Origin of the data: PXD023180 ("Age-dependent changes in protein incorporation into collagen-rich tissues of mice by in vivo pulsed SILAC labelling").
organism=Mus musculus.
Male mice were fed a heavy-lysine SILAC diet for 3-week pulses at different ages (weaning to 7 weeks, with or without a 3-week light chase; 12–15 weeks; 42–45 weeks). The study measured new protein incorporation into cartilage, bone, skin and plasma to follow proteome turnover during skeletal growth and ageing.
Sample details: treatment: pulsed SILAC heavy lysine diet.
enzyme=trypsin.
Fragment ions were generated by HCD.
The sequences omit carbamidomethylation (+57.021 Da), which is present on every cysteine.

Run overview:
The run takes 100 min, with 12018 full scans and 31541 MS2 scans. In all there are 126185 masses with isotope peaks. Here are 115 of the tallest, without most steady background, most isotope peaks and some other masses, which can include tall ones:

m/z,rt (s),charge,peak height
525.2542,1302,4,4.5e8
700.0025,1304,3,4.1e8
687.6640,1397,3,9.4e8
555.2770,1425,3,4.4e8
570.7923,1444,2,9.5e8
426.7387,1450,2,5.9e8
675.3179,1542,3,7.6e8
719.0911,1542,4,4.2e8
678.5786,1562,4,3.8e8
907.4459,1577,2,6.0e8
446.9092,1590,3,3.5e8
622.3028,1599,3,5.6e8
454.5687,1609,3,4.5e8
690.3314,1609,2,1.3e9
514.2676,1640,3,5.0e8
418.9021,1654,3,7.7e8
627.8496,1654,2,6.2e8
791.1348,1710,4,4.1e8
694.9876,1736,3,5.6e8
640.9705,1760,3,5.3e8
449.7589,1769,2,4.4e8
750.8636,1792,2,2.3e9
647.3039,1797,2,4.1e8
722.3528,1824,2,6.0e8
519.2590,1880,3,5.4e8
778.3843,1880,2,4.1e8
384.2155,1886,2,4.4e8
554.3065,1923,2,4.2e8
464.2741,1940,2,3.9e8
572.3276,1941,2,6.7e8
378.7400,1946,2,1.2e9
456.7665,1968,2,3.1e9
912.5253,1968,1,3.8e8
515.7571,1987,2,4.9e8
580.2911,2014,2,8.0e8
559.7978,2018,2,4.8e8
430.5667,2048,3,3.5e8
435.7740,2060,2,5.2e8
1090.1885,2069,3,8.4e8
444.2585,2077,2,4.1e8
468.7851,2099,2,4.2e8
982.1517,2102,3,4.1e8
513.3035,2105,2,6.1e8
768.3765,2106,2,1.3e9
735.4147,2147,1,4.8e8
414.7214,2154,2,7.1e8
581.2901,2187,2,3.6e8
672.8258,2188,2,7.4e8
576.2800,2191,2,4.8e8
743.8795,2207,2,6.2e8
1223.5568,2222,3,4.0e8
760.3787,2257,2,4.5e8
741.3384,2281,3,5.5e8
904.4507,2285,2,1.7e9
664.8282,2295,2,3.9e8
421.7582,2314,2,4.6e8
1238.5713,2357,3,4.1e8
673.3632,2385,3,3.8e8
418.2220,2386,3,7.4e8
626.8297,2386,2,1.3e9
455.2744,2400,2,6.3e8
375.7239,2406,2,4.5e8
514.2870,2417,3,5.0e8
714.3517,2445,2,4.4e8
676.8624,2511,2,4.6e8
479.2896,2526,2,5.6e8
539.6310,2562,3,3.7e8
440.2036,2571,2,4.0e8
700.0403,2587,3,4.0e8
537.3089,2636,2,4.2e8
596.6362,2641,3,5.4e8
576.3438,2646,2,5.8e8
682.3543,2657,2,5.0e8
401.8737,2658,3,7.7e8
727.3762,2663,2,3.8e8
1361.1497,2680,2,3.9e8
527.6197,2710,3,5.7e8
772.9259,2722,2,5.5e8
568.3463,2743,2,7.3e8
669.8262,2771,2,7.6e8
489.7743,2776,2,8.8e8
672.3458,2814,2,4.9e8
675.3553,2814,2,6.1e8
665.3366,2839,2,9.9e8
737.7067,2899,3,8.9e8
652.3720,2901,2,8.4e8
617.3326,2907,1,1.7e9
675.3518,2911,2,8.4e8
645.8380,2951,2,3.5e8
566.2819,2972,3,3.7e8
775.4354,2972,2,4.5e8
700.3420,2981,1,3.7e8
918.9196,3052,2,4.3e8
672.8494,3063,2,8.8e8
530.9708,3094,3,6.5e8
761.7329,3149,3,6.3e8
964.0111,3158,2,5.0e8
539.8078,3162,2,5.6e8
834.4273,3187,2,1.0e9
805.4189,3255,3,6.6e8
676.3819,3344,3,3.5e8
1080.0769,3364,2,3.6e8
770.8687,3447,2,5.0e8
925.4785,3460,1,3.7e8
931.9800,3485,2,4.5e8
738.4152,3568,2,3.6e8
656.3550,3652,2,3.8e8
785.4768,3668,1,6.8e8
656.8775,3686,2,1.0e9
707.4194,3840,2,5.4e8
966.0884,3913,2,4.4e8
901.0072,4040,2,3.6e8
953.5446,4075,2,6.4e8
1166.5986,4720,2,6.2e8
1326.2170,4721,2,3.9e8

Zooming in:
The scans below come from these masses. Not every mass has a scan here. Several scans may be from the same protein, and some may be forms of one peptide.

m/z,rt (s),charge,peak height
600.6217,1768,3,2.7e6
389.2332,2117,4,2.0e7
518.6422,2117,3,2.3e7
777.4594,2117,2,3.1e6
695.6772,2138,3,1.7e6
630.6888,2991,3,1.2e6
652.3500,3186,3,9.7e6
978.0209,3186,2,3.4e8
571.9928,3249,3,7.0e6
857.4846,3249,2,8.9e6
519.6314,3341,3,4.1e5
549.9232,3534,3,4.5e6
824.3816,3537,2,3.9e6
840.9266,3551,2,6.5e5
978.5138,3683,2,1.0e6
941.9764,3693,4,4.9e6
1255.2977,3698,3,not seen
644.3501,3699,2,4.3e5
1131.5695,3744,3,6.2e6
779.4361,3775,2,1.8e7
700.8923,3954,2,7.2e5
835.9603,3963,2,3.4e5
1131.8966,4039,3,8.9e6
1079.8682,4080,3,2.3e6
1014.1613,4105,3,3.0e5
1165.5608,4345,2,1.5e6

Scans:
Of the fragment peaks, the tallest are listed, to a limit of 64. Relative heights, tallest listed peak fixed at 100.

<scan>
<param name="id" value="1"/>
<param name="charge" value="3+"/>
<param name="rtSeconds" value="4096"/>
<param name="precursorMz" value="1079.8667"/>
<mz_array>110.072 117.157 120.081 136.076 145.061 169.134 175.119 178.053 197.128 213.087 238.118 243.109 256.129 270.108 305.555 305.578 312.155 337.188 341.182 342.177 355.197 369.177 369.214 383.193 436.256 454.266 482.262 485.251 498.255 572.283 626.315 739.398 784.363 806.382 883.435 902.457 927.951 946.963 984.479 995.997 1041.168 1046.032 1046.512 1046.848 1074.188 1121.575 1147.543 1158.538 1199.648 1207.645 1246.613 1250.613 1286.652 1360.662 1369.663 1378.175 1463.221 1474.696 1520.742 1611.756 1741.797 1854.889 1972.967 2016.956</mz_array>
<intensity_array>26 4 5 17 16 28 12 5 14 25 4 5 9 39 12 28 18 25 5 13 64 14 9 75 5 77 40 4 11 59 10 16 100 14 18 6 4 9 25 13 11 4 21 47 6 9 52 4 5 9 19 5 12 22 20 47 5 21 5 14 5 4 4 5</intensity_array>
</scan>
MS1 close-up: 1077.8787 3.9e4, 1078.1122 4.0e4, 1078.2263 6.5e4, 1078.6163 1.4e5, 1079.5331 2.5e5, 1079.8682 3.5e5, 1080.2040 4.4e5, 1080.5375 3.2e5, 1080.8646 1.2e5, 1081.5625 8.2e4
Match: VPDGLPSALEQLYLEHNNVYTVPDSYFR at M+1
Posterior probability: 0.90
Competing matches: nothing close
Ions assigned: 784.363 is y6; 454.266 is a5; 383.193 is internal PDGL; 355.197 is internal GLPS; 572.283 is y4; 1147.543 is y9; 1378.175 is y23++; 1046.848 is y27+++ isotope; 482.262 is b5; 270.108 is internal PDG; 169.134 is a2; 110.072 is H immonium; 984.479 is y8; 213.087 is internal PD; 1360.662 is y11; 1474.696 is y12; 1046.512 is y27+++; 1369.663 is y23-NH3++; 1246.613 is y10; 883.435 is y7; 312.155 is b3; 136.076 is Y immonium; 806.382 is y13++; 369.177 is b4; 1611.756 is y13; 197.128 is b2; 995.997 is b18++; 175.119 is y1; 498.255 is internal PSALE; 626.315 is internal PSALEQ; 369.214 is internal LPSA; 256.129 is internal PSA; 120.081 is F immonium; 341.182 is a4; 1250.613 is y20++; 1520.742 is y26++; 2016.956 is y16; 1463.221 is y25++; 1972.967 is b18-H2O; 485.251 is y3; 238.118 is internal PSA-H2O

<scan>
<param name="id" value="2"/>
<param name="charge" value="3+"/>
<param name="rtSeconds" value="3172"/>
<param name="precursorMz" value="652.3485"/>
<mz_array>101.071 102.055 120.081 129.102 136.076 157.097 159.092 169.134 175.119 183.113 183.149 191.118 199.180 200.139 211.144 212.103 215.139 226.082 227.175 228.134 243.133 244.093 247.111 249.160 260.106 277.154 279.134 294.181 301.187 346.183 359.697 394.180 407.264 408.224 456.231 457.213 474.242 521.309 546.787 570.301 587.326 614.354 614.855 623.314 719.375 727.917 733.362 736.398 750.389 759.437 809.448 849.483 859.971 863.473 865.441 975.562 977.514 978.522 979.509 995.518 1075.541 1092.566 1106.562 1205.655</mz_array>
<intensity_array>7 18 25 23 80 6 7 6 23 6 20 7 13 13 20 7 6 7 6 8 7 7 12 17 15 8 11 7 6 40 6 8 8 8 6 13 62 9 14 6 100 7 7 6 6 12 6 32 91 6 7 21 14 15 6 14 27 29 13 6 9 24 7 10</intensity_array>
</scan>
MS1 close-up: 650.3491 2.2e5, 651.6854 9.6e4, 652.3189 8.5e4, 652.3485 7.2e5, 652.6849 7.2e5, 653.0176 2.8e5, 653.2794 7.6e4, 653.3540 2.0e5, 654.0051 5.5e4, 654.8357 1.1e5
Match: IPPVNTNLENLYLQGNR
Posterior probability: 0.99
Competing matches: nothing close
Ions assigned: 587.326 is y5; 750.389 is y6; 136.076 is Y immonium; 474.242 is y4; 346.183 is y3; 736.398 is b7; 978.522 is b9; 977.514 is y8; 1092.566 is b10; 175.119 is y1; 849.483 is b8; 211.144 is b2; 183.149 is a2; 102.055 is E immonium; 249.160 is internal LY-CO; 863.473 is y7; 200.139 is internal NL-CO; 979.509 is b9 isotope; 457.213 is y4-NH3; 1205.655 is b11; 521.309 is b5; 1075.541 is b10-NH3; 408.224 is internal PPVN; 277.154 is internal LY; 407.264 is b4; 228.134 is internal NL; 294.181 is internal PPV; 243.133 is internal LE; 101.071 is Q immonium; 1106.562 is y9; 244.093 is internal EN; 226.082 is internal EN-H2O; 456.231 is y4-H2O; 623.314 is internal PPVNTN; 719.375 is b7-NH3; 570.301 is y5-NH3; 733.362 is y6-NH3; 215.139 is internal LE-CO

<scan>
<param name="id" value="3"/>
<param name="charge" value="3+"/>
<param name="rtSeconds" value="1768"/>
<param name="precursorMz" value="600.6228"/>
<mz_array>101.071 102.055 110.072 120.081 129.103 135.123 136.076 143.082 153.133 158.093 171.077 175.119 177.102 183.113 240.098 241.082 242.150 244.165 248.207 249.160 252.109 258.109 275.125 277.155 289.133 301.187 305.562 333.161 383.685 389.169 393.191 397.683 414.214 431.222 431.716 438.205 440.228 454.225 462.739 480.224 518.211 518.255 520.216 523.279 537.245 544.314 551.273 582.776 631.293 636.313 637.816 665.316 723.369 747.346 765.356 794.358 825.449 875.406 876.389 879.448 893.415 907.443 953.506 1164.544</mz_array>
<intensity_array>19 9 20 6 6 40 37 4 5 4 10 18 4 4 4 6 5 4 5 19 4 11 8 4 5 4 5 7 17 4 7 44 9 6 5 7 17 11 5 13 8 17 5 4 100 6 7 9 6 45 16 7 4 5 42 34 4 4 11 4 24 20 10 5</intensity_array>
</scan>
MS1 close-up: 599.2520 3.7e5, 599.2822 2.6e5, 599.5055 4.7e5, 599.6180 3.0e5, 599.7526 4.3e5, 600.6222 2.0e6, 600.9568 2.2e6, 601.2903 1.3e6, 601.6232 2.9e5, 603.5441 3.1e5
Match: YLHHNEIQEVGSSMR
Posterior probability: 0.99
Competing matches: nothing close
Ions assigned: 537.245 is y5; 636.313 is y6; 397.683 is b6++; 765.356 is y7; 136.076 is Y immonium; 794.358 is b6; 893.415 is y8; 907.443 is b7; 110.072 is H immonium; 101.071 is Q immonium; 249.160 is a2; 175.119 is y1; 518.255 is b8++; 480.224 is y4; 876.389 is y8-NH3; 454.225 is b7++; 258.109 is internal QE; 414.214 is b3; 102.055 is E immonium; 582.776 is b9++; 518.211 is internal HHNE; 275.125 is internal HH; 393.191 is y3; 333.161 is b5++; 438.205 is y8-H2O++; 551.273 is b4; 665.316 is b5; 747.346 is y7-H2O; 520.216 is y5-NH3; 289.133 is y2-NH3; 242.150 is internal IQ; 1164.544 is b9; 389.169 is b6-NH3++; 158.093 is y1-NH3; 523.279 is a4; 277.155 is b2; 875.406 is y8-H2O; 879.448 is a7; 240.098 is internal QE-H2O; 252.109 is internal HN

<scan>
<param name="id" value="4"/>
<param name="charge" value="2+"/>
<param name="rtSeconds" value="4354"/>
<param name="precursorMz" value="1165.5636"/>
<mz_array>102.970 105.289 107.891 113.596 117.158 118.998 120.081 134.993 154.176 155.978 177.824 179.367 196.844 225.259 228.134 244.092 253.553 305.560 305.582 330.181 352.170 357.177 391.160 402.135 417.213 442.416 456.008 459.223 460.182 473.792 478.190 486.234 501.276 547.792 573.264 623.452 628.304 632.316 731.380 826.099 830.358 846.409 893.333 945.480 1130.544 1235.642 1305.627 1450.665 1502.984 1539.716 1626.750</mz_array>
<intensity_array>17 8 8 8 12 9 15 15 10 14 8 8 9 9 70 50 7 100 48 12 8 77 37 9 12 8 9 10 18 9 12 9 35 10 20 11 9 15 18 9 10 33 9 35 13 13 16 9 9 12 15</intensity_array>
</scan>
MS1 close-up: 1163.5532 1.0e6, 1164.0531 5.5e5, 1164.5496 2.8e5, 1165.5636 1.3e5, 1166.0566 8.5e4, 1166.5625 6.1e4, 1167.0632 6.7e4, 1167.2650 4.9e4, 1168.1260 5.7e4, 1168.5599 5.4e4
Match: INEFSISSFCTVVDVMNFSK[+6.0201]
Posterior probability: 0.99
Competing matches: nothing close
Ions assigned: 357.177 is b3; 228.134 is b2; 391.160 is internal NEF; 945.480 is y8; 501.276 is y4; 846.409 is y7; 573.264 is b5-H2O; 460.182 is internal DVMN; 731.380 is y6; 1305.627 is y11; 120.081 is F immonium; 632.316 is y5; 1626.750 is y14; 1539.716 is y13; 478.190 is internal NEFS; 486.234 is b4-H2O

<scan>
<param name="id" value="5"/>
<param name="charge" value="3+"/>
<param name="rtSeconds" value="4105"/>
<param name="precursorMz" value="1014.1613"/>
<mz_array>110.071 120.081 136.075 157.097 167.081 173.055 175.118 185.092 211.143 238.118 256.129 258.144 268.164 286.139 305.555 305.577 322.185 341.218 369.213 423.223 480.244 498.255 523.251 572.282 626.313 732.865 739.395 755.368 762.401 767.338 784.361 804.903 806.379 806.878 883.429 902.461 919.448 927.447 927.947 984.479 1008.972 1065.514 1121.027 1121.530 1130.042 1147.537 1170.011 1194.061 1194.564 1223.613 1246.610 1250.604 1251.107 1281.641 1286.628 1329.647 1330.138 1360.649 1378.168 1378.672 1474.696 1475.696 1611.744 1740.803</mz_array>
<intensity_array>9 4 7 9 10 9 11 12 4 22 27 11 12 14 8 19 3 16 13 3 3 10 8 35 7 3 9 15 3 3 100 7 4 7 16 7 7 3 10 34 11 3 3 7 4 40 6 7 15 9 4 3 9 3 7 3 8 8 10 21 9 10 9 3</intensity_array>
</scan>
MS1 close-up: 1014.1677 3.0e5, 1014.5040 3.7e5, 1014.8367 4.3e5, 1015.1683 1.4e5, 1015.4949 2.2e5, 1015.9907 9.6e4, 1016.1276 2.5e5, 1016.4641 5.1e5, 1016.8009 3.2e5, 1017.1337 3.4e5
Match: DGLPSALEQLYLEHNNVYTVPDSYFR
Posterior probability: 0.99
Competing matches: nothing close
Ions assigned: 784.361 is y6; 1147.537 is y9; 572.282 is y4; 984.479 is y8; 256.129 is internal PSA; 238.118 is internal PSA-H2O; 1378.672 is y23++ isotope; 883.429 is y7; 1194.564 is y19++ isotope; 286.139 is b3; 369.213 is internal LPSA; 185.092 is internal PS; 268.164 is internal GLP; 258.144 is a3; 1008.972 is y16++; 175.118 is y1; 167.081 is internal PS-H2O; 1378.168 is y23++; 498.255 is internal PSALE; 1475.696 is y12 isotope; 157.097 is internal PS-CO; 173.055 is b2; 110.071 is H immonium; 1611.744 is y13; 1474.696 is y12; 1360.649 is y11; 1330.138 is y22++ isotope; 523.251 is b6-H2O; 1194.061 is y19++; 626.313 is internal PSALEQ; 1121.530 is y18-NH3++ isotope; 136.075 is Y immonium; 806.878 is y13++ isotope; 806.379 is y13++; 211.143 is internal LP; 1246.610 is y10; 120.081 is F immonium; 767.338 is y6-NH3; 927.447 is y15++; 1740.803 is y14; 1121.027 is y18-NH3++; 1065.514 is y17++; 1250.604 is y20++; 1329.647 is y22++; 322.185 is y2

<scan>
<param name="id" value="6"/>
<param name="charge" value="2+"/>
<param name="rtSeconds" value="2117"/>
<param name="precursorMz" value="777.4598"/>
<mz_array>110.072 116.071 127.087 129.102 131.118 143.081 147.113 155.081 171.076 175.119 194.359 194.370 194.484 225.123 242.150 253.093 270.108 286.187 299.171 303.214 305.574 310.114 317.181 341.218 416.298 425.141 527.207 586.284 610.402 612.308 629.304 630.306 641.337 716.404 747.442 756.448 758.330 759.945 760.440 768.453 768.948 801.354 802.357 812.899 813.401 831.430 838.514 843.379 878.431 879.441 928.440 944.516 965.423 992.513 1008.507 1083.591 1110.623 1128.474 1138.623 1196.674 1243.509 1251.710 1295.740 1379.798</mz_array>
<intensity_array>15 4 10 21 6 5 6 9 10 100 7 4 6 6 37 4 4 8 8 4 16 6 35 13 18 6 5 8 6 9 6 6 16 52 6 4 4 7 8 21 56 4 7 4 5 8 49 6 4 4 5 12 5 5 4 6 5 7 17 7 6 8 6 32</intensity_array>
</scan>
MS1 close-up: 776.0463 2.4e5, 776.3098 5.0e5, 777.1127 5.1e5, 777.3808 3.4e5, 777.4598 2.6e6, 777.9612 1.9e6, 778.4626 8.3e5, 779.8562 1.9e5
Match: LQVLRLDGNEIKR
Posterior probability: 0.99
Competing matches: nothing close
Ions assigned: 175.119 is y1; 768.948 is p-NH3++; 716.404 is y6; 838.514 is b7; 242.150 is b2; 1379.798 is b12; 768.453 is p-H2O++; 416.298 is y3; 1138.623 is b10; 341.218 is b3; 944.516 is y8; 831.430 is y7; 1251.710 is b11; 286.187 is y2-NH3; 1196.674 is y10-NH3; 610.402 is b5; 1083.591 is y9-NH3; 1295.740 is y11-NH3; 225.123 is b2-NH3; 1110.623 is a10; 303.214 is y2

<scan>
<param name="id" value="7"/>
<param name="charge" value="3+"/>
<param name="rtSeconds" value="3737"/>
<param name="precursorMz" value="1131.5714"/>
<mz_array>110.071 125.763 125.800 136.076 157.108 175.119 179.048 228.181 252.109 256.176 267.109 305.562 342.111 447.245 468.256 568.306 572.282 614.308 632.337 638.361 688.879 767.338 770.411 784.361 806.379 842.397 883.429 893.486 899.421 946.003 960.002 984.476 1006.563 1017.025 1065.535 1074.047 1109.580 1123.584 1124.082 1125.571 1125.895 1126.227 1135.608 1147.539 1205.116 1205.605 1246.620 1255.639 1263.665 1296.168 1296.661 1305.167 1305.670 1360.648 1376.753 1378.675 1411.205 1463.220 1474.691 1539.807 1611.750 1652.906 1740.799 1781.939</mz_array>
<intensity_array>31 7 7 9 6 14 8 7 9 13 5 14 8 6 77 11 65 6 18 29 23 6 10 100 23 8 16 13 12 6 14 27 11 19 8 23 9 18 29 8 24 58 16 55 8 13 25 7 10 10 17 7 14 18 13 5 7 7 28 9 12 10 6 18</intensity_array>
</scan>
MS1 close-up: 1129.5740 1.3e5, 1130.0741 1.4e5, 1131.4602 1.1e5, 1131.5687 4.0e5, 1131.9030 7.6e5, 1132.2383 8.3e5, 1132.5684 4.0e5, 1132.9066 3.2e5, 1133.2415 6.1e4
Against scan 5, the neutral mass is about 352.23 Da heavier. Shared peaks include scan 5's y7, y8, y9, y11, y12, y13, y13++ and y14. Moved by the same mass: that scan's b3 to 638.361 (b6 here).
Match: RVPDGLPSALEQLYLEHNNVYTVPDSYFR
Posterior probability: 0.99
Competing matches: nothing close
Ions assigned: 784.361 is y6; 468.256 is b4; 572.282 is y4; 1126.227 is p-NH3+++ isotope; 1147.539 is y9; 110.071 is H immonium; 638.361 is b6; 1124.082 is b20++ isotope; 1474.691 is y12; 984.476 is y8; 1125.895 is p-NH3+++; 1074.047 is b19++; 806.379 is y13++; 688.879 is b13++; 1017.025 is b18++; 1360.648 is y11; 632.337 is b12++; 1123.584 is b20++; 1781.939 is b16; 1296.661 is b23-NH3++; 1135.608 is b11; 883.429 is y7; 960.002 is b17++; 175.119 is y1; 1305.670 is b23++ isotope; 1376.753 is b13; 256.176 is b2; 1205.605 is b21++ isotope; 893.486 is b9; 1611.750 is y13; 568.306 is b11++; 1006.563 is b10; 770.411 is b14++; 1263.665 is b12; 1652.906 is b15; 1296.168 is b23-H2O++; 1539.807 is b14; 136.076 is Y immonium; 252.109 is internal HN; 1205.116 is b21++; 1125.571 is p-H2O+++; 1411.205 is b25++; 228.181 is a2; 1463.220 is y25++; 1255.639 is b22++; 1305.167 is b23++; 1740.799 is y14; 447.245 is b9++; 767.338 is y6-NH3; 157.108 is y1-H2O; 267.109 is internal EH

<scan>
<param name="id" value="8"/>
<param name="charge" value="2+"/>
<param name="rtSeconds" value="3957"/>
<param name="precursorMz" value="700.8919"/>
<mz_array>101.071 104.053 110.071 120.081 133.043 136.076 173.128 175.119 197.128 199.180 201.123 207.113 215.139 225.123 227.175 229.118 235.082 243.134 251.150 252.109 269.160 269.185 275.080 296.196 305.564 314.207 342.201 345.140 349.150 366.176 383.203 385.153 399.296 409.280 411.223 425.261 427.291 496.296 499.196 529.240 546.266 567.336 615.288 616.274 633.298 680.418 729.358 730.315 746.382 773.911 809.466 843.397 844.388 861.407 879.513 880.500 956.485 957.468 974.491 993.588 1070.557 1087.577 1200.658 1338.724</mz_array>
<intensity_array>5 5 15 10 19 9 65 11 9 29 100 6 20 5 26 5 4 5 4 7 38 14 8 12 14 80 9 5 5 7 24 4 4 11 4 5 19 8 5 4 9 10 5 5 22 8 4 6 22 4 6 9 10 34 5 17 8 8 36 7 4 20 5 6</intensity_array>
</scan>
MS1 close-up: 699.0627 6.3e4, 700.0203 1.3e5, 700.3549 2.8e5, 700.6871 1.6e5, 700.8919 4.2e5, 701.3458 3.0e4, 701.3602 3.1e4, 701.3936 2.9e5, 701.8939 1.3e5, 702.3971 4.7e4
Match: SLILLDLSYNHL
Posterior probability: 0.99
Competing matches: nothing close
Ions assigned: 201.123 is b2; 314.207 is b3; 173.128 is a2; 269.160 is y2; 974.491 is y8; 861.407 is y7; 199.180 is internal LI-CO; 227.175 is internal LI; 383.203 is y3; 633.298 is y5; 746.382 is y6; 1087.577 is y9; 427.291 is b4; 110.071 is H immonium; 296.196 is b3-H2O; 409.280 is b4-H2O; 844.388 is y7-NH3; 136.076 is Y immonium; 843.397 is y7-H2O; 546.266 is y4; 342.201 is internal LLD; 956.485 is y8-H2O; 957.468 is y8-NH3; 252.109 is internal NH; 366.176 is y3-NH3; 615.288 is y5-H2O; 616.274 is y5-NH3; 1200.658 is y10; 229.118 is internal LD; 529.240 is y4-NH3; 399.296 is a4; 1070.557 is y9-NH3; 251.150 is y2-H2O; 729.358 is y6-NH3

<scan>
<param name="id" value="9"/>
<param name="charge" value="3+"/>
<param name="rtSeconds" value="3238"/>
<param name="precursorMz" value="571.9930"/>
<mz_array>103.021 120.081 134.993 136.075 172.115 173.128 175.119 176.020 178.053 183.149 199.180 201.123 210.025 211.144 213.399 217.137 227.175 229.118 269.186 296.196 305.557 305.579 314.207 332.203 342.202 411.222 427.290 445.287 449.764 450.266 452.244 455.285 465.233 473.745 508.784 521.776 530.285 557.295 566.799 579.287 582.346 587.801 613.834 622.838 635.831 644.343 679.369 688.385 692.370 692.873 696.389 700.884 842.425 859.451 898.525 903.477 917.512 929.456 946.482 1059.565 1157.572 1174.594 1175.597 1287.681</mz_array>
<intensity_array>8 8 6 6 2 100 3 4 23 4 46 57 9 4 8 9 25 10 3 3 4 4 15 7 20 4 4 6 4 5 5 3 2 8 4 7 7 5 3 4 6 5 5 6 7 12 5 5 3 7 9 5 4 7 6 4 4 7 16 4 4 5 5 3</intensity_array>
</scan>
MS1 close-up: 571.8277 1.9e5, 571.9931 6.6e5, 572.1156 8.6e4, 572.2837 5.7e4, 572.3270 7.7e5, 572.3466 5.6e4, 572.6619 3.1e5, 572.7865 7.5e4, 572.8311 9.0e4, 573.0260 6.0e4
Against scan 8, this peptide measures about 313.19 Da heavier. The peaks in common include scan 8's b2, b3 and b4. Shifted by that mass: scan 8's y2 to 582.346 (y4 here), y3 to 696.389 (y5 here), y4 to 859.451 (y6 here), y5 to 946.482 (y7 here), y6 to 1059.565 (y8 here).
Match: SLILLDLSYNHLR[+0.9840]R
Posterior probability: 0.85
Competing matches: SLILLDLSYNHLRR[+0.9840] - 0.05
Positional isomers that this scan does not fully resolve.
Ions assigned for the first candidate: 173.128 is a2; 201.123 is b2; 199.180 is internal LI-CO; 227.175 is internal LI; 342.202 is internal LLD; 946.482 is y7; 314.207 is b3; 644.343 is y10++; 229.118 is internal LD; 696.389 is y5; 473.745 is y7++; 530.285 is y8++; 332.203 is y2; 859.451 is y6; 929.456 is y7-NH3; 635.831 is y10-NH3++; 521.776 is y8-NH3++; 445.287 is y3; 582.346 is y4; 136.075 is Y immonium; 700.884 is y11++; 587.801 is y9++; 1175.597 is y9 isotope; 1174.594 is y9; 427.290 is b4; 842.425 is y6-NH3; 1059.565 is y8; 579.287 is y9-NH3++; 1157.572 is y9-NH3; 692.370 is y11-NH3++; 175.119 is y1; 455.285 is internal ILLD; 1287.681 is y10; 296.196 is b3-H2O; 465.233 is y7-NH3++

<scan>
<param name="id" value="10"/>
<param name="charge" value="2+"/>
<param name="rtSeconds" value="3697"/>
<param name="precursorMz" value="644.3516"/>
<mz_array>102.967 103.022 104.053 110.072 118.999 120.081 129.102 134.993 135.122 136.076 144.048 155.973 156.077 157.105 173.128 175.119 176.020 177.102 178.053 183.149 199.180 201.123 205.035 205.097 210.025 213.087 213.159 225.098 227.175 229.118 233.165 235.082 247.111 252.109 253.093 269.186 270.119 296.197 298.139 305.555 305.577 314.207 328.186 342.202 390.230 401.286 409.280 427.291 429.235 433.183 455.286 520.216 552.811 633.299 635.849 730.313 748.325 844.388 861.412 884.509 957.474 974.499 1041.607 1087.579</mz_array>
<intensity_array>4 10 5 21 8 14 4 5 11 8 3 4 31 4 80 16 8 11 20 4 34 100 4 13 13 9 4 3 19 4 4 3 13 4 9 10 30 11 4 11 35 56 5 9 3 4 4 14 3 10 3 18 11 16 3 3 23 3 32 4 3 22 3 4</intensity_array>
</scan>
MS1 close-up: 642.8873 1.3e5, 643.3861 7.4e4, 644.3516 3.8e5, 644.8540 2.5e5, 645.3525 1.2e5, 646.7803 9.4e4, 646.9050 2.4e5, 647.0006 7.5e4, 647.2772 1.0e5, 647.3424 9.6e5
Compared with scan 8, the neutral mass is about 113.08 Da lighter. Shared peaks include scan 8's b2, b3 and b4. Moved by the same mass: that scan's y2 to 156.077 (y1 here), y3 to 270.119 (y2 here), y4 to 433.183 (y3 here), y5 to 520.216 (y4 here), y6 to 633.299 (y5 here).
Match: SLILLDLSYNH
Posterior probability: 0.99
Competing matches: nothing close
Ions assigned: 201.123 is b2; 173.128 is a2; 314.207 is b3; 199.180 is internal LI-CO; 861.412 is y7; 156.077 is y1; 270.119 is y2; 748.325 is y6; 974.499 is y8; 110.072 is H immonium; 227.175 is internal LI; 520.216 is y4; 633.299 is y5; 427.291 is b4; 296.197 is b3-H2O; 433.183 is y3; 342.202 is internal LLD; 253.093 is y2-NH3; 136.076 is Y immonium; 1087.579 is y9; 229.118 is internal LD; 252.109 is y2-H2O; 409.280 is b4-H2O; 429.235 is internal LDLS; 844.388 is y7-NH3; 455.286 is internal ILLD; 730.313 is y6-H2O; 957.474 is y8-NH3

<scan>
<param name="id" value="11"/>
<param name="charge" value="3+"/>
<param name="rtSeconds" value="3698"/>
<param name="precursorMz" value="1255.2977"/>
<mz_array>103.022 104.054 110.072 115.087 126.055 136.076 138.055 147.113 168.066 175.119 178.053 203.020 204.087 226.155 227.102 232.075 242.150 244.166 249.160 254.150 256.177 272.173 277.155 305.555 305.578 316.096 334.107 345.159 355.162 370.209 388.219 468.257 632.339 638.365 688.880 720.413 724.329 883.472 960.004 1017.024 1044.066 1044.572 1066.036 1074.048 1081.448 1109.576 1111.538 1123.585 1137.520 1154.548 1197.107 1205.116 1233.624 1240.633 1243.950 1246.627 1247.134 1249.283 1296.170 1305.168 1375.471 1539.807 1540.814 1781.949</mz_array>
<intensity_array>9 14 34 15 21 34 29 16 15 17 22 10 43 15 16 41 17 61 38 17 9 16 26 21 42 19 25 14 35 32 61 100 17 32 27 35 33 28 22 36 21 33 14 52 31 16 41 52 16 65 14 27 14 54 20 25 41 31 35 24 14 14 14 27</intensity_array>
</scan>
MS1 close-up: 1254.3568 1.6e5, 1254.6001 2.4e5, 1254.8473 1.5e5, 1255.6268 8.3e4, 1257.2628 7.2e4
Match: RVPDGLPSALEQLYLEHNNVYTVPDSYFRGSPK at M+2
Posterior probability: 0.90
Competing matches: nothing close
Ions assigned: 468.257 is b4; 244.166 is y2; 388.219 is y4; 1074.048 is b19++; 1123.585 is b20++; 1247.134 is b22-NH3++; 249.160 is internal LY-CO; 1017.024 is b18++; 1296.170 is b23-H2O++; 136.076 is Y immonium; 110.072 is H immonium; 638.365 is b6; 370.209 is y4-H2O; 688.880 is b13++; 1781.949 is b16; 1205.116 is b21++; 277.155 is internal LY; 1305.168 is b23++; 960.004 is b17++; 242.150 is internal QL; 632.339 is b12++; 147.113 is y1; 226.155 is y2-H2O; 1540.814 is b14 isotope; 1539.807 is b14; 256.177 is b2

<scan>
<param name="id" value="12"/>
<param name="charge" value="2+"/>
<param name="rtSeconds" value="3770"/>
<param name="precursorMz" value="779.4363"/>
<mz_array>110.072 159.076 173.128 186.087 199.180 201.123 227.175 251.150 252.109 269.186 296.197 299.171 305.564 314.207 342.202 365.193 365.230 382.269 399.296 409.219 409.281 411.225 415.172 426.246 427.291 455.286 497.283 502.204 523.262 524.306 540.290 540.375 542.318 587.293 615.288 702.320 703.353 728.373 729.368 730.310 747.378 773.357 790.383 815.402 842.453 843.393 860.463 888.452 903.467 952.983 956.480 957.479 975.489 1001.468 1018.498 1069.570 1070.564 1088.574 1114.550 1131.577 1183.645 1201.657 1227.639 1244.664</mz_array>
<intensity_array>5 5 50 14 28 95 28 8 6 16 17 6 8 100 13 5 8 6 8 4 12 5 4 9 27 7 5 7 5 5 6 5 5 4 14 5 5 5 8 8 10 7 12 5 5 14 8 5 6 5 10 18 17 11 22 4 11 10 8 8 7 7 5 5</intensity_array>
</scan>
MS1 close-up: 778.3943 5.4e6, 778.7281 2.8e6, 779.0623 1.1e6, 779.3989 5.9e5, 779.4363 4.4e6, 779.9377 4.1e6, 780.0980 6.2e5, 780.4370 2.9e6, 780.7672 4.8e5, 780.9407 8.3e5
Compared with scan 9, the neutral mass is about 156.10 Da lighter. Shared peaks include that scan's b2, b3 and b4. Shifted by that mass: that scan's y4 to 426.246 (y3 here), y5 to 540.290 (y4 here), y6 to 703.353 (y5 here), y7 to 790.383 (y6 here), y8 to 903.467 (y7 here).
Match: SLILLDLSYNHLR[+0.9840]
Posterior probability: 0.90
Competing matches: nothing close
Ions assigned: 314.207 is b3; 201.123 is b2; 173.128 is a2; 199.180 is internal LI-CO; 227.175 is internal LI; 427.291 is b4; 1018.498 is y8; 296.197 is b3-H2O; 342.202 is internal LLD; 790.383 is y6; 409.281 is b4-H2O; 1001.468 is y8-NH3; 426.246 is y3; 251.150 is internal HL; 1131.577 is y9; 399.296 is a4; 1114.550 is y9-NH3; 455.286 is internal ILLD; 502.204 is internal SYNH; 773.357 is y6-NH3; 903.467 is y7; 252.109 is internal NH; 540.290 is y4; 1244.664 is y10; 540.375 is b5; 1227.639 is y10-NH3; 523.262 is y4-NH3; 703.353 is y5; 159.076 is y1-NH3; 365.193 is internal NHL; 110.072 is H immonium; 415.172 is internal YNH; 409.219 is y3-NH3

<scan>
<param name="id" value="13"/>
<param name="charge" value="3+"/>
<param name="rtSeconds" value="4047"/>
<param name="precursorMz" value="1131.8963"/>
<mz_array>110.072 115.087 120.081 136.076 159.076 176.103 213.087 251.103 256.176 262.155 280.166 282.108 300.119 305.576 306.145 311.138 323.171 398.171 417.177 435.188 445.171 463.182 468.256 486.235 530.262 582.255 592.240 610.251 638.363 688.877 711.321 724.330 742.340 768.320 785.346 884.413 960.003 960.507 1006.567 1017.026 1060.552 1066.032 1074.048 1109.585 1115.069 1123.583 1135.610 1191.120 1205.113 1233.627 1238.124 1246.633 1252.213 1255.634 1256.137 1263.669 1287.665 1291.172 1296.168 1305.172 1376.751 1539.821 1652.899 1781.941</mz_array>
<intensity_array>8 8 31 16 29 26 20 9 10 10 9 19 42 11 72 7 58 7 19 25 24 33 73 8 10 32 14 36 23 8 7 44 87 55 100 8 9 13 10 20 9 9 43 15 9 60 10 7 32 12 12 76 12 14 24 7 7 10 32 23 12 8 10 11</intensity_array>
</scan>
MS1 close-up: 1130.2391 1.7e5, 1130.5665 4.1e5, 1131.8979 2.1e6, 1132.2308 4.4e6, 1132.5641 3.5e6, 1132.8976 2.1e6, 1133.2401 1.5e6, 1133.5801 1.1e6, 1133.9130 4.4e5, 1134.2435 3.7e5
Compared with scan 7, the neutral mass is about 0.97 Da heavier. The peaks in common include that scan's b16, b17++, b18++, b19++, b20++, b21++, b22++ and b23++. Shifted by that mass: that scan's y6 to 785.346, y7 to 884.413.
Match: RVPDGLPSALEQLYLEHNNVYTVPDSYFR[+0.9840]
Posterior probability: 0.75
Competing matches: nothing close
Ions assigned: 785.346 is y6; 1246.633 is b12-NH3; 468.256 is b4; 306.145 is y2-NH3; 1123.583 is b20++; 323.171 is y2; 768.320 is y6-NH3; 1074.048 is b19++; 300.119 is internal PDS; 610.251 is internal PDSYF; 463.182 is internal PDSY; 1296.168 is b23-H2O++; 1205.113 is b21++; 120.081 is b2-NH3++; 159.076 is y1-NH3; 176.103 is y1; 1256.137 is b22++ isotope; 1305.172 is b23++; 638.363 is b6; 213.087 is internal PD; 1017.026 is b18++; 282.108 is internal PDS-H2O; 136.076 is Y immonium; 1255.634 is b22++; 960.507 is b17++ isotope; 1376.751 is b13; 1781.941 is b16; 256.176 is b2; 1135.610 is b11; 1652.899 is b15; 1006.567 is b10; 251.103 is internal SY; 960.003 is b17++; 1115.069 is b20-NH3++; 110.072 is H immonium; 884.413 is y7; 486.235 is y3; 688.877 is b13++; 1539.821 is b14; 1263.669 is b12; 311.138 is internal YF; 398.171 is internal SYF

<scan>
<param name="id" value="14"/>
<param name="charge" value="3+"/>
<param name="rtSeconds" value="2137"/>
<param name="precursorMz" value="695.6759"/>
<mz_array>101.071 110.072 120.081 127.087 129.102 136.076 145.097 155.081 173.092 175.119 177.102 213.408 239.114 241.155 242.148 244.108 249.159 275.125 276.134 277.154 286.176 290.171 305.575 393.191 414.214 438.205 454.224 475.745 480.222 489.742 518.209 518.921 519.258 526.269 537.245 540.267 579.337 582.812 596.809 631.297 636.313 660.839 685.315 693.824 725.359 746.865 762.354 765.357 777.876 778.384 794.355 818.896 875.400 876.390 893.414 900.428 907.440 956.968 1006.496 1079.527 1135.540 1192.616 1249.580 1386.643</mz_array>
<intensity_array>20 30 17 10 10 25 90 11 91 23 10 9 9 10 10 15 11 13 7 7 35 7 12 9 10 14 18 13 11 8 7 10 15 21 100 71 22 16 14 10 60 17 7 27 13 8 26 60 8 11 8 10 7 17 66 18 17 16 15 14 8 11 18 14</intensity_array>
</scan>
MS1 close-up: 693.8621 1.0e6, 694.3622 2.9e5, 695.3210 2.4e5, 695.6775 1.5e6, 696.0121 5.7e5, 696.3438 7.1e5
Compared with scan 3, this peptide measures about 285.16 Da heavier. The peaks in common include scan 3's y1, y3, y4, y5, y6, y7 and y8. Shifted by that mass, divided by the ion's charge: scan 3's b5++ to 475.745 (b8++ here), b6 to 1079.527 (b9 here), b6++ to 540.267 (b9++ here), b7 to 1192.616 (b10 here), b7++ to 596.809 (b10++ here).
Match: TALYLHHNEIQEVGSSMR
Posterior probability: 0.99
Competing matches: nothing close
Ions assigned: 537.245 is y5; 173.092 is b2; 145.097 is a2; 540.267 is b9++; 893.414 is y8; 765.357 is y7; 636.313 is y6; 286.176 is b3; 110.072 is H immonium; 693.824 is y12++; 762.354 is y13++; 136.076 is Y immonium; 175.119 is y1; 101.071 is Q immonium; 1249.580 is y11; 900.428 is y15++; 660.839 is b11++; 876.390 is y8-NH3; 956.968 is y16++; 1006.496 is y9; 596.809 is b10++; 1079.527 is b9; 438.205 is y8-H2O++; 1386.643 is y12; 475.745 is b8++; 725.359 is b12++; 275.125 is internal HH; 249.159 is internal LY-CO; 1192.616 is b10; 480.222 is y4; 155.081 is b2-H2O; 414.214 is internal YLH; 818.896 is y14++; 242.148 is internal IQ; 393.191 is y3; 1135.540 is y10; 518.209 is internal HHNE; 685.315 is y12-NH3++; 277.154 is internal LY; 875.400 is y8-H2O

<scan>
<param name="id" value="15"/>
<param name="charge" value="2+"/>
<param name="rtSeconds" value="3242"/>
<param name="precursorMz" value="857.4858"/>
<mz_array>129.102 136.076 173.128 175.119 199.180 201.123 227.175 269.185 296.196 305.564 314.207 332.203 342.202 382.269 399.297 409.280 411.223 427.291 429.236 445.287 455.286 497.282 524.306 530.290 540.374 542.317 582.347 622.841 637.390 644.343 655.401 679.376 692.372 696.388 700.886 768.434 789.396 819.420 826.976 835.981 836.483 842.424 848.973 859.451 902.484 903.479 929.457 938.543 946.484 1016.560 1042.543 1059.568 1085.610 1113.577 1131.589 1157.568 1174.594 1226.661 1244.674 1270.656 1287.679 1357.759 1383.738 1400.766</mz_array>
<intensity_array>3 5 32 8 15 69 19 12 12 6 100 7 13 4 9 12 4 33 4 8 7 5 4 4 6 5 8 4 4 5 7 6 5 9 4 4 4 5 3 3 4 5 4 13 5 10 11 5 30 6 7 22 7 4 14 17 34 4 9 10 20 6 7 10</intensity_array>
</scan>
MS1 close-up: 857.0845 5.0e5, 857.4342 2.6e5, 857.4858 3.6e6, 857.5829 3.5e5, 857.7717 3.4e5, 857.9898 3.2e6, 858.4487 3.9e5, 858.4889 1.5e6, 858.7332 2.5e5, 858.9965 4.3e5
The same neutral mass as scan 9, in a different charge state and at about the same time. Shared peaks include that scan's y6, y7, y8, y8++, y9, y10, y10++ and y11++.
Match: SLILLDLSYNHLR[+0.9840]R
Posterior probability: 0.85
Competing matches: SLILLDLSYNHLRR[+0.9840] - 0.05
Positional isomers that this scan does not fully resolve.
Ions assigned for the first candidate: 314.207 is b3; 201.123 is b2; 1174.594 is y9; 427.291 is b4; 173.128 is a2; 946.484 is y7; 1059.568 is y8; 1287.679 is y10; 227.175 is internal LI; 1157.568 is y9-NH3; 199.180 is internal LI-CO; 859.451 is y6; 342.202 is internal LLD; 409.280 is b4-H2O; 296.196 is b3-H2O; 929.457 is y7-NH3; 1270.656 is y10-NH3; 1400.766 is y11; 696.388 is y5; 399.297 is a4; 445.287 is y3; 582.347 is y4; 175.119 is y1; 332.203 is y2; 455.286 is internal ILLD; 1383.738 is y11-NH3; 1042.543 is y8-NH3; 655.401 is b6; 540.374 is b5; 644.343 is y10++; 842.424 is y6-NH3; 692.372 is y11-NH3++; 136.076 is Y immonium; 530.290 is y8++; 637.390 is b6-H2O; 429.236 is internal LDLS; 848.973 is p-NH3++; 700.886 is y11++

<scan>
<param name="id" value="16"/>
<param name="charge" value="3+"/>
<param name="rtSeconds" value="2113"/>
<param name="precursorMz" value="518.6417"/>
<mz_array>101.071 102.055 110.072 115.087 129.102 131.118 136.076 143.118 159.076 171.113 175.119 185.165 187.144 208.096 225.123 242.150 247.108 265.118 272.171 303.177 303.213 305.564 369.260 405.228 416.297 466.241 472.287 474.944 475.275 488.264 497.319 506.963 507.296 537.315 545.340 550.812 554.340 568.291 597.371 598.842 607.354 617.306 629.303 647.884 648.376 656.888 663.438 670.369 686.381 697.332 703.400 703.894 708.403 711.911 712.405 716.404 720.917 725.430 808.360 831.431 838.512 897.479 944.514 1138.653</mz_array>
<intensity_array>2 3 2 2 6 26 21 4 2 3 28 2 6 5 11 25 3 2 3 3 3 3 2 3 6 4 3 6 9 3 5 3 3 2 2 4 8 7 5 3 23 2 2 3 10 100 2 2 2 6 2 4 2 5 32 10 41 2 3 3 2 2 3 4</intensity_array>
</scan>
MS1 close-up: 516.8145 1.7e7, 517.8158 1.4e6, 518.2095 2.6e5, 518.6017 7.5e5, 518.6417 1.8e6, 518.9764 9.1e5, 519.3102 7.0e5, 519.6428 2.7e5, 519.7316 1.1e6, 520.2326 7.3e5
Same neutral mass as scan 6, at another charge and at about the same time. Shared peaks include scan 6's b2, b7, y1, y2, y3, y6, y7 and y8.
Match: LQVLRLDGNEIKR
Posterior probability: 0.99
Competing matches: nothing close
Ions assigned: 656.888 is y11++; 720.917 is y12++; 712.405 is y12-NH3++; 175.119 is y1; 242.150 is b2; 607.354 is y10++; 225.123 is b2-NH3; 716.404 is y6; 648.376 is y11-NH3++; 416.297 is y3; 497.319 is internal QVLR; 711.911 is y12-H2O++; 550.812 is y9++; 944.514 is y8; 303.213 is y2; 647.884 is y11-H2O++; 102.055 is E immonium; 598.842 is y10-NH3++; 831.431 is y7; 545.340 is y4; 101.071 is Q immonium; 369.260 is internal VLR; 838.512 is b7

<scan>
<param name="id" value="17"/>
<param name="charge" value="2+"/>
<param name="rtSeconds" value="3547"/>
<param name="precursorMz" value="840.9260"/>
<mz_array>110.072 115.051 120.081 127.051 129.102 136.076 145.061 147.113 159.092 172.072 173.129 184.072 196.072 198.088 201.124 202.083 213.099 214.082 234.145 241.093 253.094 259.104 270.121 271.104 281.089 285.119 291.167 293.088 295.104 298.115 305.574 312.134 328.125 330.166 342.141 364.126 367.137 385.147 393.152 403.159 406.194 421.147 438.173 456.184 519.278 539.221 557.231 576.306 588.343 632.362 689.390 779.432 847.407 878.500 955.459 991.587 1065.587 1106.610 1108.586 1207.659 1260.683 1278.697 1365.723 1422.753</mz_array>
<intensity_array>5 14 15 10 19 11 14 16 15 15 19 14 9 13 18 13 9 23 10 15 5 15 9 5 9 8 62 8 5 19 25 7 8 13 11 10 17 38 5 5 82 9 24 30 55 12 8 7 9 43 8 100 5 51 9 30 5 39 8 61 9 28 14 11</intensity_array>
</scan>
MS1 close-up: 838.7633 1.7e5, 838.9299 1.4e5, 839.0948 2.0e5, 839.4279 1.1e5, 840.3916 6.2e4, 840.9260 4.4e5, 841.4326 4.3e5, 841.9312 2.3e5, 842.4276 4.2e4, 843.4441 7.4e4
Match: GGGSGSATDLVFLIDGSK
Posterior probability: 0.99
Competing matches: nothing close
Ions assigned: 779.432 is y7; 406.194 is y4; 291.167 is y3; 1207.659 is y11; 519.278 is y5; 878.500 is y8; 632.362 is y6; 1106.610 is y10; 385.147 is b6-H2O; 991.587 is y9; 456.184 is b7-H2O; 1278.697 is y12; 298.115 is b5-H2O; 129.102 is y1-H2O; 147.113 is y1; 241.093 is b4-H2O; 120.081 is F immonium; 172.072 is b3; 259.104 is b4; 145.061 is internal GS; 1365.723 is y13; 115.051 is b2; 184.072 is internal GGS-H2O; 330.166 is internal TDL; 202.083 is internal GGS; 1422.753 is y14; 234.145 is y2; 127.051 is internal GS-H2O; 1260.683 is y12-H2O; 557.231 is b8-H2O; 403.159 is b6

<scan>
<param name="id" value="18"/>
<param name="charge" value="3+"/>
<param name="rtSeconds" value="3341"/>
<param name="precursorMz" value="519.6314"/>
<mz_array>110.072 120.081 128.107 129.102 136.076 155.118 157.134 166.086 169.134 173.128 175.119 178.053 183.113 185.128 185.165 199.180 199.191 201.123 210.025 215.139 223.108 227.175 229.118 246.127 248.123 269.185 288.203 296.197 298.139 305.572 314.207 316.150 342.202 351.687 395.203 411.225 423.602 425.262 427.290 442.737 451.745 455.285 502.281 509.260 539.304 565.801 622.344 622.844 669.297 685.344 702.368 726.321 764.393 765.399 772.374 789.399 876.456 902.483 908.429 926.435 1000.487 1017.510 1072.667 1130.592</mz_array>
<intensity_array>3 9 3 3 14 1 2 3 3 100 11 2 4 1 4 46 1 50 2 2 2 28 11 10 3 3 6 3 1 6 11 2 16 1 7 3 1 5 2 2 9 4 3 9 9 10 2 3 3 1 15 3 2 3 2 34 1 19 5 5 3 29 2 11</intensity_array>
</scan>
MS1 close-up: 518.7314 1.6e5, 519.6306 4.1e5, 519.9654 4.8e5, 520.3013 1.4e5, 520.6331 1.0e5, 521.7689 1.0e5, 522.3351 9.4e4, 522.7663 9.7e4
Compared with scan 12, this peptide measures about 0.99 Da lighter. Recurring here: scan 12's b2, b3 and b4. Shifted by that mass: scan 12's y3 to 425.262, y4 to 539.304, y5 to 702.368, y6 to 789.399, y7 to 902.483.
Match: SLILLDLSYNHLR
Posterior probability: 0.99
Competing matches: nothing close
Ions assigned: 173.128 is a2; 201.123 is b2; 199.180 is internal LI-CO; 789.399 is y6; 1017.510 is y8; 227.175 is internal LI; 902.483 is y7; 342.202 is internal LLD; 702.368 is y5; 136.076 is Y immonium; 1130.592 is y9; 229.118 is internal LD; 314.207 is b3; 175.119 is y1; 565.801 is y9++; 451.745 is y7++; 509.260 is y8++; 539.304 is y4; 395.203 is y6++; 288.203 is y2; 425.262 is y3; 455.285 is internal ILLD; 183.113 is b2-H2O; 1000.487 is y8-NH3; 296.197 is b3-H2O; 110.072 is H immonium; 772.374 is y6-NH3; 427.290 is b4; 442.737 is y7-H2O++; 622.344 is y10++; 316.150 is internal DLS; 685.344 is y5-NH3; 298.139 is internal DLS-H2O; 351.687 is y5++

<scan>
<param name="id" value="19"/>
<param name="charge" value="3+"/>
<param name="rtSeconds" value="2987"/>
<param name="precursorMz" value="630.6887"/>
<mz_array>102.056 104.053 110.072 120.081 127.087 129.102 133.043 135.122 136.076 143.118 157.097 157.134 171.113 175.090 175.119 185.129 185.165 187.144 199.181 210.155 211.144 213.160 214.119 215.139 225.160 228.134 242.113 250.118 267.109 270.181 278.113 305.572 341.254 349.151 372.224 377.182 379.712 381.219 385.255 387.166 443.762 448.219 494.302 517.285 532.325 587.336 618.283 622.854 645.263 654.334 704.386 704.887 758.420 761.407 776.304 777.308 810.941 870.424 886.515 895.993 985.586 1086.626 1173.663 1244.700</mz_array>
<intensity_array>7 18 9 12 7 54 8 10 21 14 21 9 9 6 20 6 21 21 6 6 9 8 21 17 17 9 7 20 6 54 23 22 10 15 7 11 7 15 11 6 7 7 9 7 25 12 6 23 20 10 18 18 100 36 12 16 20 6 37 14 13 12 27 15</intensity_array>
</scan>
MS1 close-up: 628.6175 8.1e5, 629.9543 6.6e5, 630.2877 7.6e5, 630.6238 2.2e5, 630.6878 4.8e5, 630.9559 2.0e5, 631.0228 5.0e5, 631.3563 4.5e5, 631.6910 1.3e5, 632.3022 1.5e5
Match: VGLVNYASTVKPEFPLR
Posterior probability: 0.99
Competing matches: nothing close
Ions assigned: 758.420 is y6; 129.102 is a2; 270.181 is b3; 886.515 is y7; 761.407 is y13++; 1173.663 is y10; 532.325 is y4; 278.113 is internal NY; 622.854 is y11++; 136.076 is Y immonium; 157.097 is b2; 185.165 is internal LV-CO; 214.119 is internal VN; 175.119 is y1; 250.118 is internal NY-CO; 810.941 is y14++; 704.887 is y12++ isotope; 704.386 is y12++; 1244.700 is y11; 349.151 is internal NYA; 143.118 is internal GL-CO; 895.993 is y16++; 985.586 is y8; 120.081 is F immonium; 1086.626 is y9; 587.336 is y10++; 377.182 is internal VNY; 385.255 is y3; 171.113 is internal GL; 211.144 is internal PL; 213.160 is internal LV; 379.712 is y6++; 102.056 is E immonium; 448.219 is internal VNYA; 443.762 is y7++

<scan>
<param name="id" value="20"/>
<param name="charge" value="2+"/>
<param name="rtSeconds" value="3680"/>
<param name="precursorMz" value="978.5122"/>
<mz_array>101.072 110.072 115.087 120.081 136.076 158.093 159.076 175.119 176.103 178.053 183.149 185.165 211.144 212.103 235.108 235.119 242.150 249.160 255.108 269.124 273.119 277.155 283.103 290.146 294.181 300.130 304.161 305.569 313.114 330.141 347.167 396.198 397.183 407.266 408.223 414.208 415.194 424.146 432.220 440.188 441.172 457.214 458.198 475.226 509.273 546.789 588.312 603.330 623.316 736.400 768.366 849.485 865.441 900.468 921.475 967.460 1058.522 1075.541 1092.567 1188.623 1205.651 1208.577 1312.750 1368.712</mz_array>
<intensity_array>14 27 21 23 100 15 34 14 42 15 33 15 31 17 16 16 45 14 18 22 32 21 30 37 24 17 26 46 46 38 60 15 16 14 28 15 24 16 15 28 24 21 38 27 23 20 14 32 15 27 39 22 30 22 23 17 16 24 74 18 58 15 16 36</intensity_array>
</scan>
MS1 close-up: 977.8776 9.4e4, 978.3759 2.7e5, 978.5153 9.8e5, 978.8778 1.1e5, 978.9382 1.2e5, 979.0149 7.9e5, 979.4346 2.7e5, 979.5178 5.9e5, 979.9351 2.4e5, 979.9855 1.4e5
Against scan 2, the neutral mass is about 0.99 Da heavier. Shared peaks include scan 2's b2, b4, b7, b8, b10 and b11. Shifted by that mass: scan 2's y1 to 176.103, y3 to 347.167, y4 to 475.226, y5 to 588.312.
Match: IPPVNTNLENLYLQGNR[+0.9840]
Posterior probability: 0.90
Competing matches: nothing close
Ions assigned: 136.076 is Y immonium; 1092.567 is b10; 347.167 is y3; 1205.651 is b11; 242.150 is internal LQ; 176.103 is y1; 330.141 is y3-NH3; 458.198 is y4-NH3; 290.146 is y2; 1368.712 is b12; 159.076 is y1-NH3; 183.149 is a2; 273.119 is y2-NH3; 211.144 is b2; 408.223 is internal PPVN; 736.400 is b7; 475.226 is y4; 294.181 is internal PPV; 1075.541 is b10-NH3; 509.273 is internal PPVNT; 849.485 is b8; 457.214 is y4-H2O; 277.155 is internal LY; 1188.623 is b11-NH3; 300.130 is internal QGN; 623.316 is internal PPVNTN; 158.093 is y1-H2O; 588.312 is y5; 101.072 is Q immonium; 407.266 is b4; 249.160 is internal LY-CO

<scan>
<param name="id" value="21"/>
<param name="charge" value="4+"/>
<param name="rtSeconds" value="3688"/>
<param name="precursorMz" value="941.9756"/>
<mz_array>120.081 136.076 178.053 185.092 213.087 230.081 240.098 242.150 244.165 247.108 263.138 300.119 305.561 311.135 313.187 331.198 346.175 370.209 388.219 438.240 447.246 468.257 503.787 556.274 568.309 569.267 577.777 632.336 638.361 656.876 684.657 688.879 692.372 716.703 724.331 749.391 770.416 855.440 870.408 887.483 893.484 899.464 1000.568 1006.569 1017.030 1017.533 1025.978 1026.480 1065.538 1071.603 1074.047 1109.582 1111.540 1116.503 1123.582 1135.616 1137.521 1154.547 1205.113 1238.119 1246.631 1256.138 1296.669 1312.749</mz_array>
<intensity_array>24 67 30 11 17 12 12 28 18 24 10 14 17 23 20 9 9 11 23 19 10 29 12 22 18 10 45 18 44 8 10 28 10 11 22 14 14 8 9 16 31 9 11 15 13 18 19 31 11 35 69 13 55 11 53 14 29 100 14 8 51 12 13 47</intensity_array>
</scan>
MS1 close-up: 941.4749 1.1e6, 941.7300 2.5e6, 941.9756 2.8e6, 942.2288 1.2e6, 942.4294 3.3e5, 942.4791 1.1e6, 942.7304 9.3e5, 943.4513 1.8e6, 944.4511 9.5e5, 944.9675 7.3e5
Match: RVPDGLPSALEQLYLEHNNVYTVPDSYFRGSPK at M+3
Posterior probability: 0.75
Competing matches: RVPDGLPSALEQLYLEHNN[+0.9840]VYTVPDSYFRGSPK at M+2 - 0.05; RVPDGLPSALEQLYLEHN[+0.9840]NVYTVPDSYFRGSPK at M+2 - 0.05
A deamidated peptide is hard to tell from a heavier isotope of the unmodified one.
Ions assigned for the first candidate: 1074.047 is b19++; 136.076 is Y immonium; 1123.582 is b20++; 1246.631 is b12-NH3; 638.361 is b6; 893.484 is b9; 468.257 is b4; 242.150 is internal QL; 688.879 is b13++; 120.081 is b2-NH3++; 311.135 is internal YF; 388.219 is y4; 313.187 is y3-H2O; 438.240 is b9-H2O++; 1017.533 is b18++ isotope; 244.165 is y2; 632.336 is b12++; 568.309 is b11++; 213.087 is internal PD; 1006.569 is b10; 300.119 is internal PDS; 770.416 is b14++; 1205.113 is b21++; 1135.616 is b11; 749.391 is b20+++; 1017.030 is b18++; 1296.669 is b23-NH3++; 503.787 is b10++; 185.092 is internal PS; 370.209 is y4-H2O; 1065.538 is b19-NH3++; 447.246 is b9++; 263.138 is internal VY; 331.198 is y3

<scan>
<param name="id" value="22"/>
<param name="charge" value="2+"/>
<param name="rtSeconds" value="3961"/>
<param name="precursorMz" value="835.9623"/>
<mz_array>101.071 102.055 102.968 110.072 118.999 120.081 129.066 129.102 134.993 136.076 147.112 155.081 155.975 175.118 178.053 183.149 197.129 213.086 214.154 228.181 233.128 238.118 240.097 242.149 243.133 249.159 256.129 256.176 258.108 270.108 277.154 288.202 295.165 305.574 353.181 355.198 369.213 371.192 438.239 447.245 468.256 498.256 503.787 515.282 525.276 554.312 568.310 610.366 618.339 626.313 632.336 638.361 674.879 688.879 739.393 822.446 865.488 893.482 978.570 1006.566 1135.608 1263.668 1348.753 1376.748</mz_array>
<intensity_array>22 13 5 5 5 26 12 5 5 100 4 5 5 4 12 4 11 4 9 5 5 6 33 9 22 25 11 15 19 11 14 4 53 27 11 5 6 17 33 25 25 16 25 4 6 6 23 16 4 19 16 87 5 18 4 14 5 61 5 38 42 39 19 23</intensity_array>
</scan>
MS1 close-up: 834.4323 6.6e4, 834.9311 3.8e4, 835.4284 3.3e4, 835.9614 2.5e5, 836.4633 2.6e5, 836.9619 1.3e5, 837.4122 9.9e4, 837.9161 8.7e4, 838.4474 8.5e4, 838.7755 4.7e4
Relative to scan 7, the neutral mass is about 1721.78 Da lighter. The peaks in common include that scan's b9++, b10, b11, b11++, b12, b12++, b13 and b13++.
Match: RVPDGLPSALEQLYL
Posterior probability: 0.99
Competing matches: nothing close
Ions assigned: 136.076 is Y immonium; 638.361 is b6; 893.482 is b9; 295.165 is y2; 1135.608 is b11; 1263.668 is b12; 1006.566 is b10; 240.097 is internal EQ-H2O; 438.239 is b9-H2O++; 447.245 is b9++; 503.787 is b10++; 468.256 is b4; 1376.748 is b13; 568.310 is b11++; 101.071 is Q immonium; 243.133 is internal LE; 1348.753 is a13; 258.108 is internal EQ; 626.313 is internal PSALEQ; 688.879 is b13++; 371.192 is internal LEQ; 610.366 is a6; 498.256 is internal PSALE; 632.336 is b12++; 256.176 is b2; 277.154 is y2-H2O; 822.446 is b8; 102.055 is E immonium; 197.129 is internal VP; 256.129 is internal PSA; 270.108 is internal PDG; 353.181 is internal LEQ-H2O; 214.154 is internal QL-CO; 242.149 is internal QL; 525.276 is b5; 238.118 is internal PSA-H2O; 369.213 is internal LPSA; 978.570 is a10; 355.198 is internal GLPS; 865.488 is a9; 228.181 is a2; 213.086 is internal PD

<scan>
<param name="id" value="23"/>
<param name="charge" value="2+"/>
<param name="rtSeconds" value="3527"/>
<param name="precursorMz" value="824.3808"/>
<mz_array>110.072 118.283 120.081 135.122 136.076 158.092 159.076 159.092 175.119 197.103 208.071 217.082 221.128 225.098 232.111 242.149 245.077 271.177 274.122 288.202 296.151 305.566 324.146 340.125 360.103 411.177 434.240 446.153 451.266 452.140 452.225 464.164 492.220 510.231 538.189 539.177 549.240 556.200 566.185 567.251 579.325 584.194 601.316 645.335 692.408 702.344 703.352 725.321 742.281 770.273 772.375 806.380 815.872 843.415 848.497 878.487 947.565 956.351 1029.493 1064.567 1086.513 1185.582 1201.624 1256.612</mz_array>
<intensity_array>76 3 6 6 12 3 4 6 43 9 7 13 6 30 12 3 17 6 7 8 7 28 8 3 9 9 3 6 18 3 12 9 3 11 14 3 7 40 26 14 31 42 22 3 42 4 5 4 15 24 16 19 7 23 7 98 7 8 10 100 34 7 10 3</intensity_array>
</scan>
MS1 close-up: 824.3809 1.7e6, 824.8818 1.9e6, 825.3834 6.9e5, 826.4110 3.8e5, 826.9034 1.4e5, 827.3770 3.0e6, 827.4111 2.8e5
Match: DEDSHWWIQYLR
Posterior probability: 0.99
Competing matches: nothing close
Ions assigned: 1064.567 is y7; 878.487 is y6; 110.072 is H immonium; 175.119 is y1; 584.194 is b5; 692.408 is y5; 556.200 is a5; 579.325 is y4; 225.098 is internal SH; 566.185 is b5-H2O; 770.273 is b6; 601.316 is y8++; 451.266 is y3; 245.077 is b2; 742.281 is a6; 217.082 is a2; 136.076 is Y immonium; 510.231 is internal HWW; 1201.624 is y8; 360.103 is b3; 197.103 is internal SH-CO; 411.177 is internal SHW; 956.351 is b7; 324.146 is internal HW; 288.202 is y2; 815.872 is p-NH3++; 296.151 is internal HW-CO; 159.092 is W immonium; 271.177 is y2-NH3; 702.344 is y10++; 242.149 is internal IQ; 158.092 is y1-NH3; 340.125 is internal DSH; 434.240 is y3-NH3

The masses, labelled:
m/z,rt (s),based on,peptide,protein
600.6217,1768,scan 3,YLHHNEIQEVGSSMR,Fmod
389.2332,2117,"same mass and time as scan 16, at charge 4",LQVLRLDGNEIKR,Fmod
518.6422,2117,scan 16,LQVLRLDGNEIKR,Fmod
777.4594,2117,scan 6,LQVLRLDGNEIKR,Fmod
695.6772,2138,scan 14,TALYLHHNEIQEVGSSMR,Fmod
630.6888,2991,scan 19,VGLVNYASTVKPEFPLR,Matn1
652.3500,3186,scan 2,IPPVNTNLENLYLQGNR,Fmod
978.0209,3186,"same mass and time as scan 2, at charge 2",IPPVNTNLENLYLQGNR,Fmod
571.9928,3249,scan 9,SLILLDLSYNHLR[+0.9840]R (site uncertain),Fmod
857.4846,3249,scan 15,SLILLDLSYNHLR[+0.9840]R (site uncertain),Fmod
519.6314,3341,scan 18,SLILLDLSYNHLR,Fmod
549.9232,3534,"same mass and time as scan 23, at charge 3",DEDSHWWIQYLR,Fmod
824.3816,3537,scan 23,DEDSHWWIQYLR,Fmod
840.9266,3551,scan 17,GGGSGSATDLVFLIDGSK,Matn1
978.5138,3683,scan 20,IPPVNTNLENLYLQGNR[+0.9840],Fmod
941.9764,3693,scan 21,RVPDGLPSALEQLYLEHNNVYTVPDSYFRGSPK at M+3 (uncertain),Fmod
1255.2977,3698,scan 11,RVPDGLPSALEQLYLEHNNVYTVPDSYFRGSPK at M+2,Fmod
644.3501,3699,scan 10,SLILLDLSYNH,Fmod
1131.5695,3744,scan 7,RVPDGLPSALEQLYLEHNNVYTVPDSYFR,Fmod
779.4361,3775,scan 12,SLILLDLSYNHLR[+0.9840],Fmod
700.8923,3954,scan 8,SLILLDLSYNHL,Fmod
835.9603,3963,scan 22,RVPDGLPSALEQLYL,Fmod
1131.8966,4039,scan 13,RVPDGLPSALEQLYLEHNNVYTVPDSYFR[+0.9840] (uncertain),"Fmod, if the peptide is right"
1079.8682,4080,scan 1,VPDGLPSALEQLYLEHNNVYTVPDSYFR at M+1,Fmod
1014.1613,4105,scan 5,DGLPSALEQLYLEHNNVYTVPDSYFR,Fmod
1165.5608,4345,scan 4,INEFSISSFCTVVDVMNFSK[+6.0201],Fmod

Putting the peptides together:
- Scans 1, 2, 3, 4, 5, 6, 7, 8, 9, 10, 11, 12, 14, 15, 16, 18, 20, 21, 22 and 23: 15 peptides of Fibromodulin (Fmod, P50608). These scans cover residues 21-32, 203-220, 224-269 and 308-357 of its 376 residues. Scan 13 may belong here too.
- Scans 17 and 19: 2 peptides of Matrilin-1 (Matn1, P51942). These scans cover residues 84-100 and 271-288 of its 500 residues.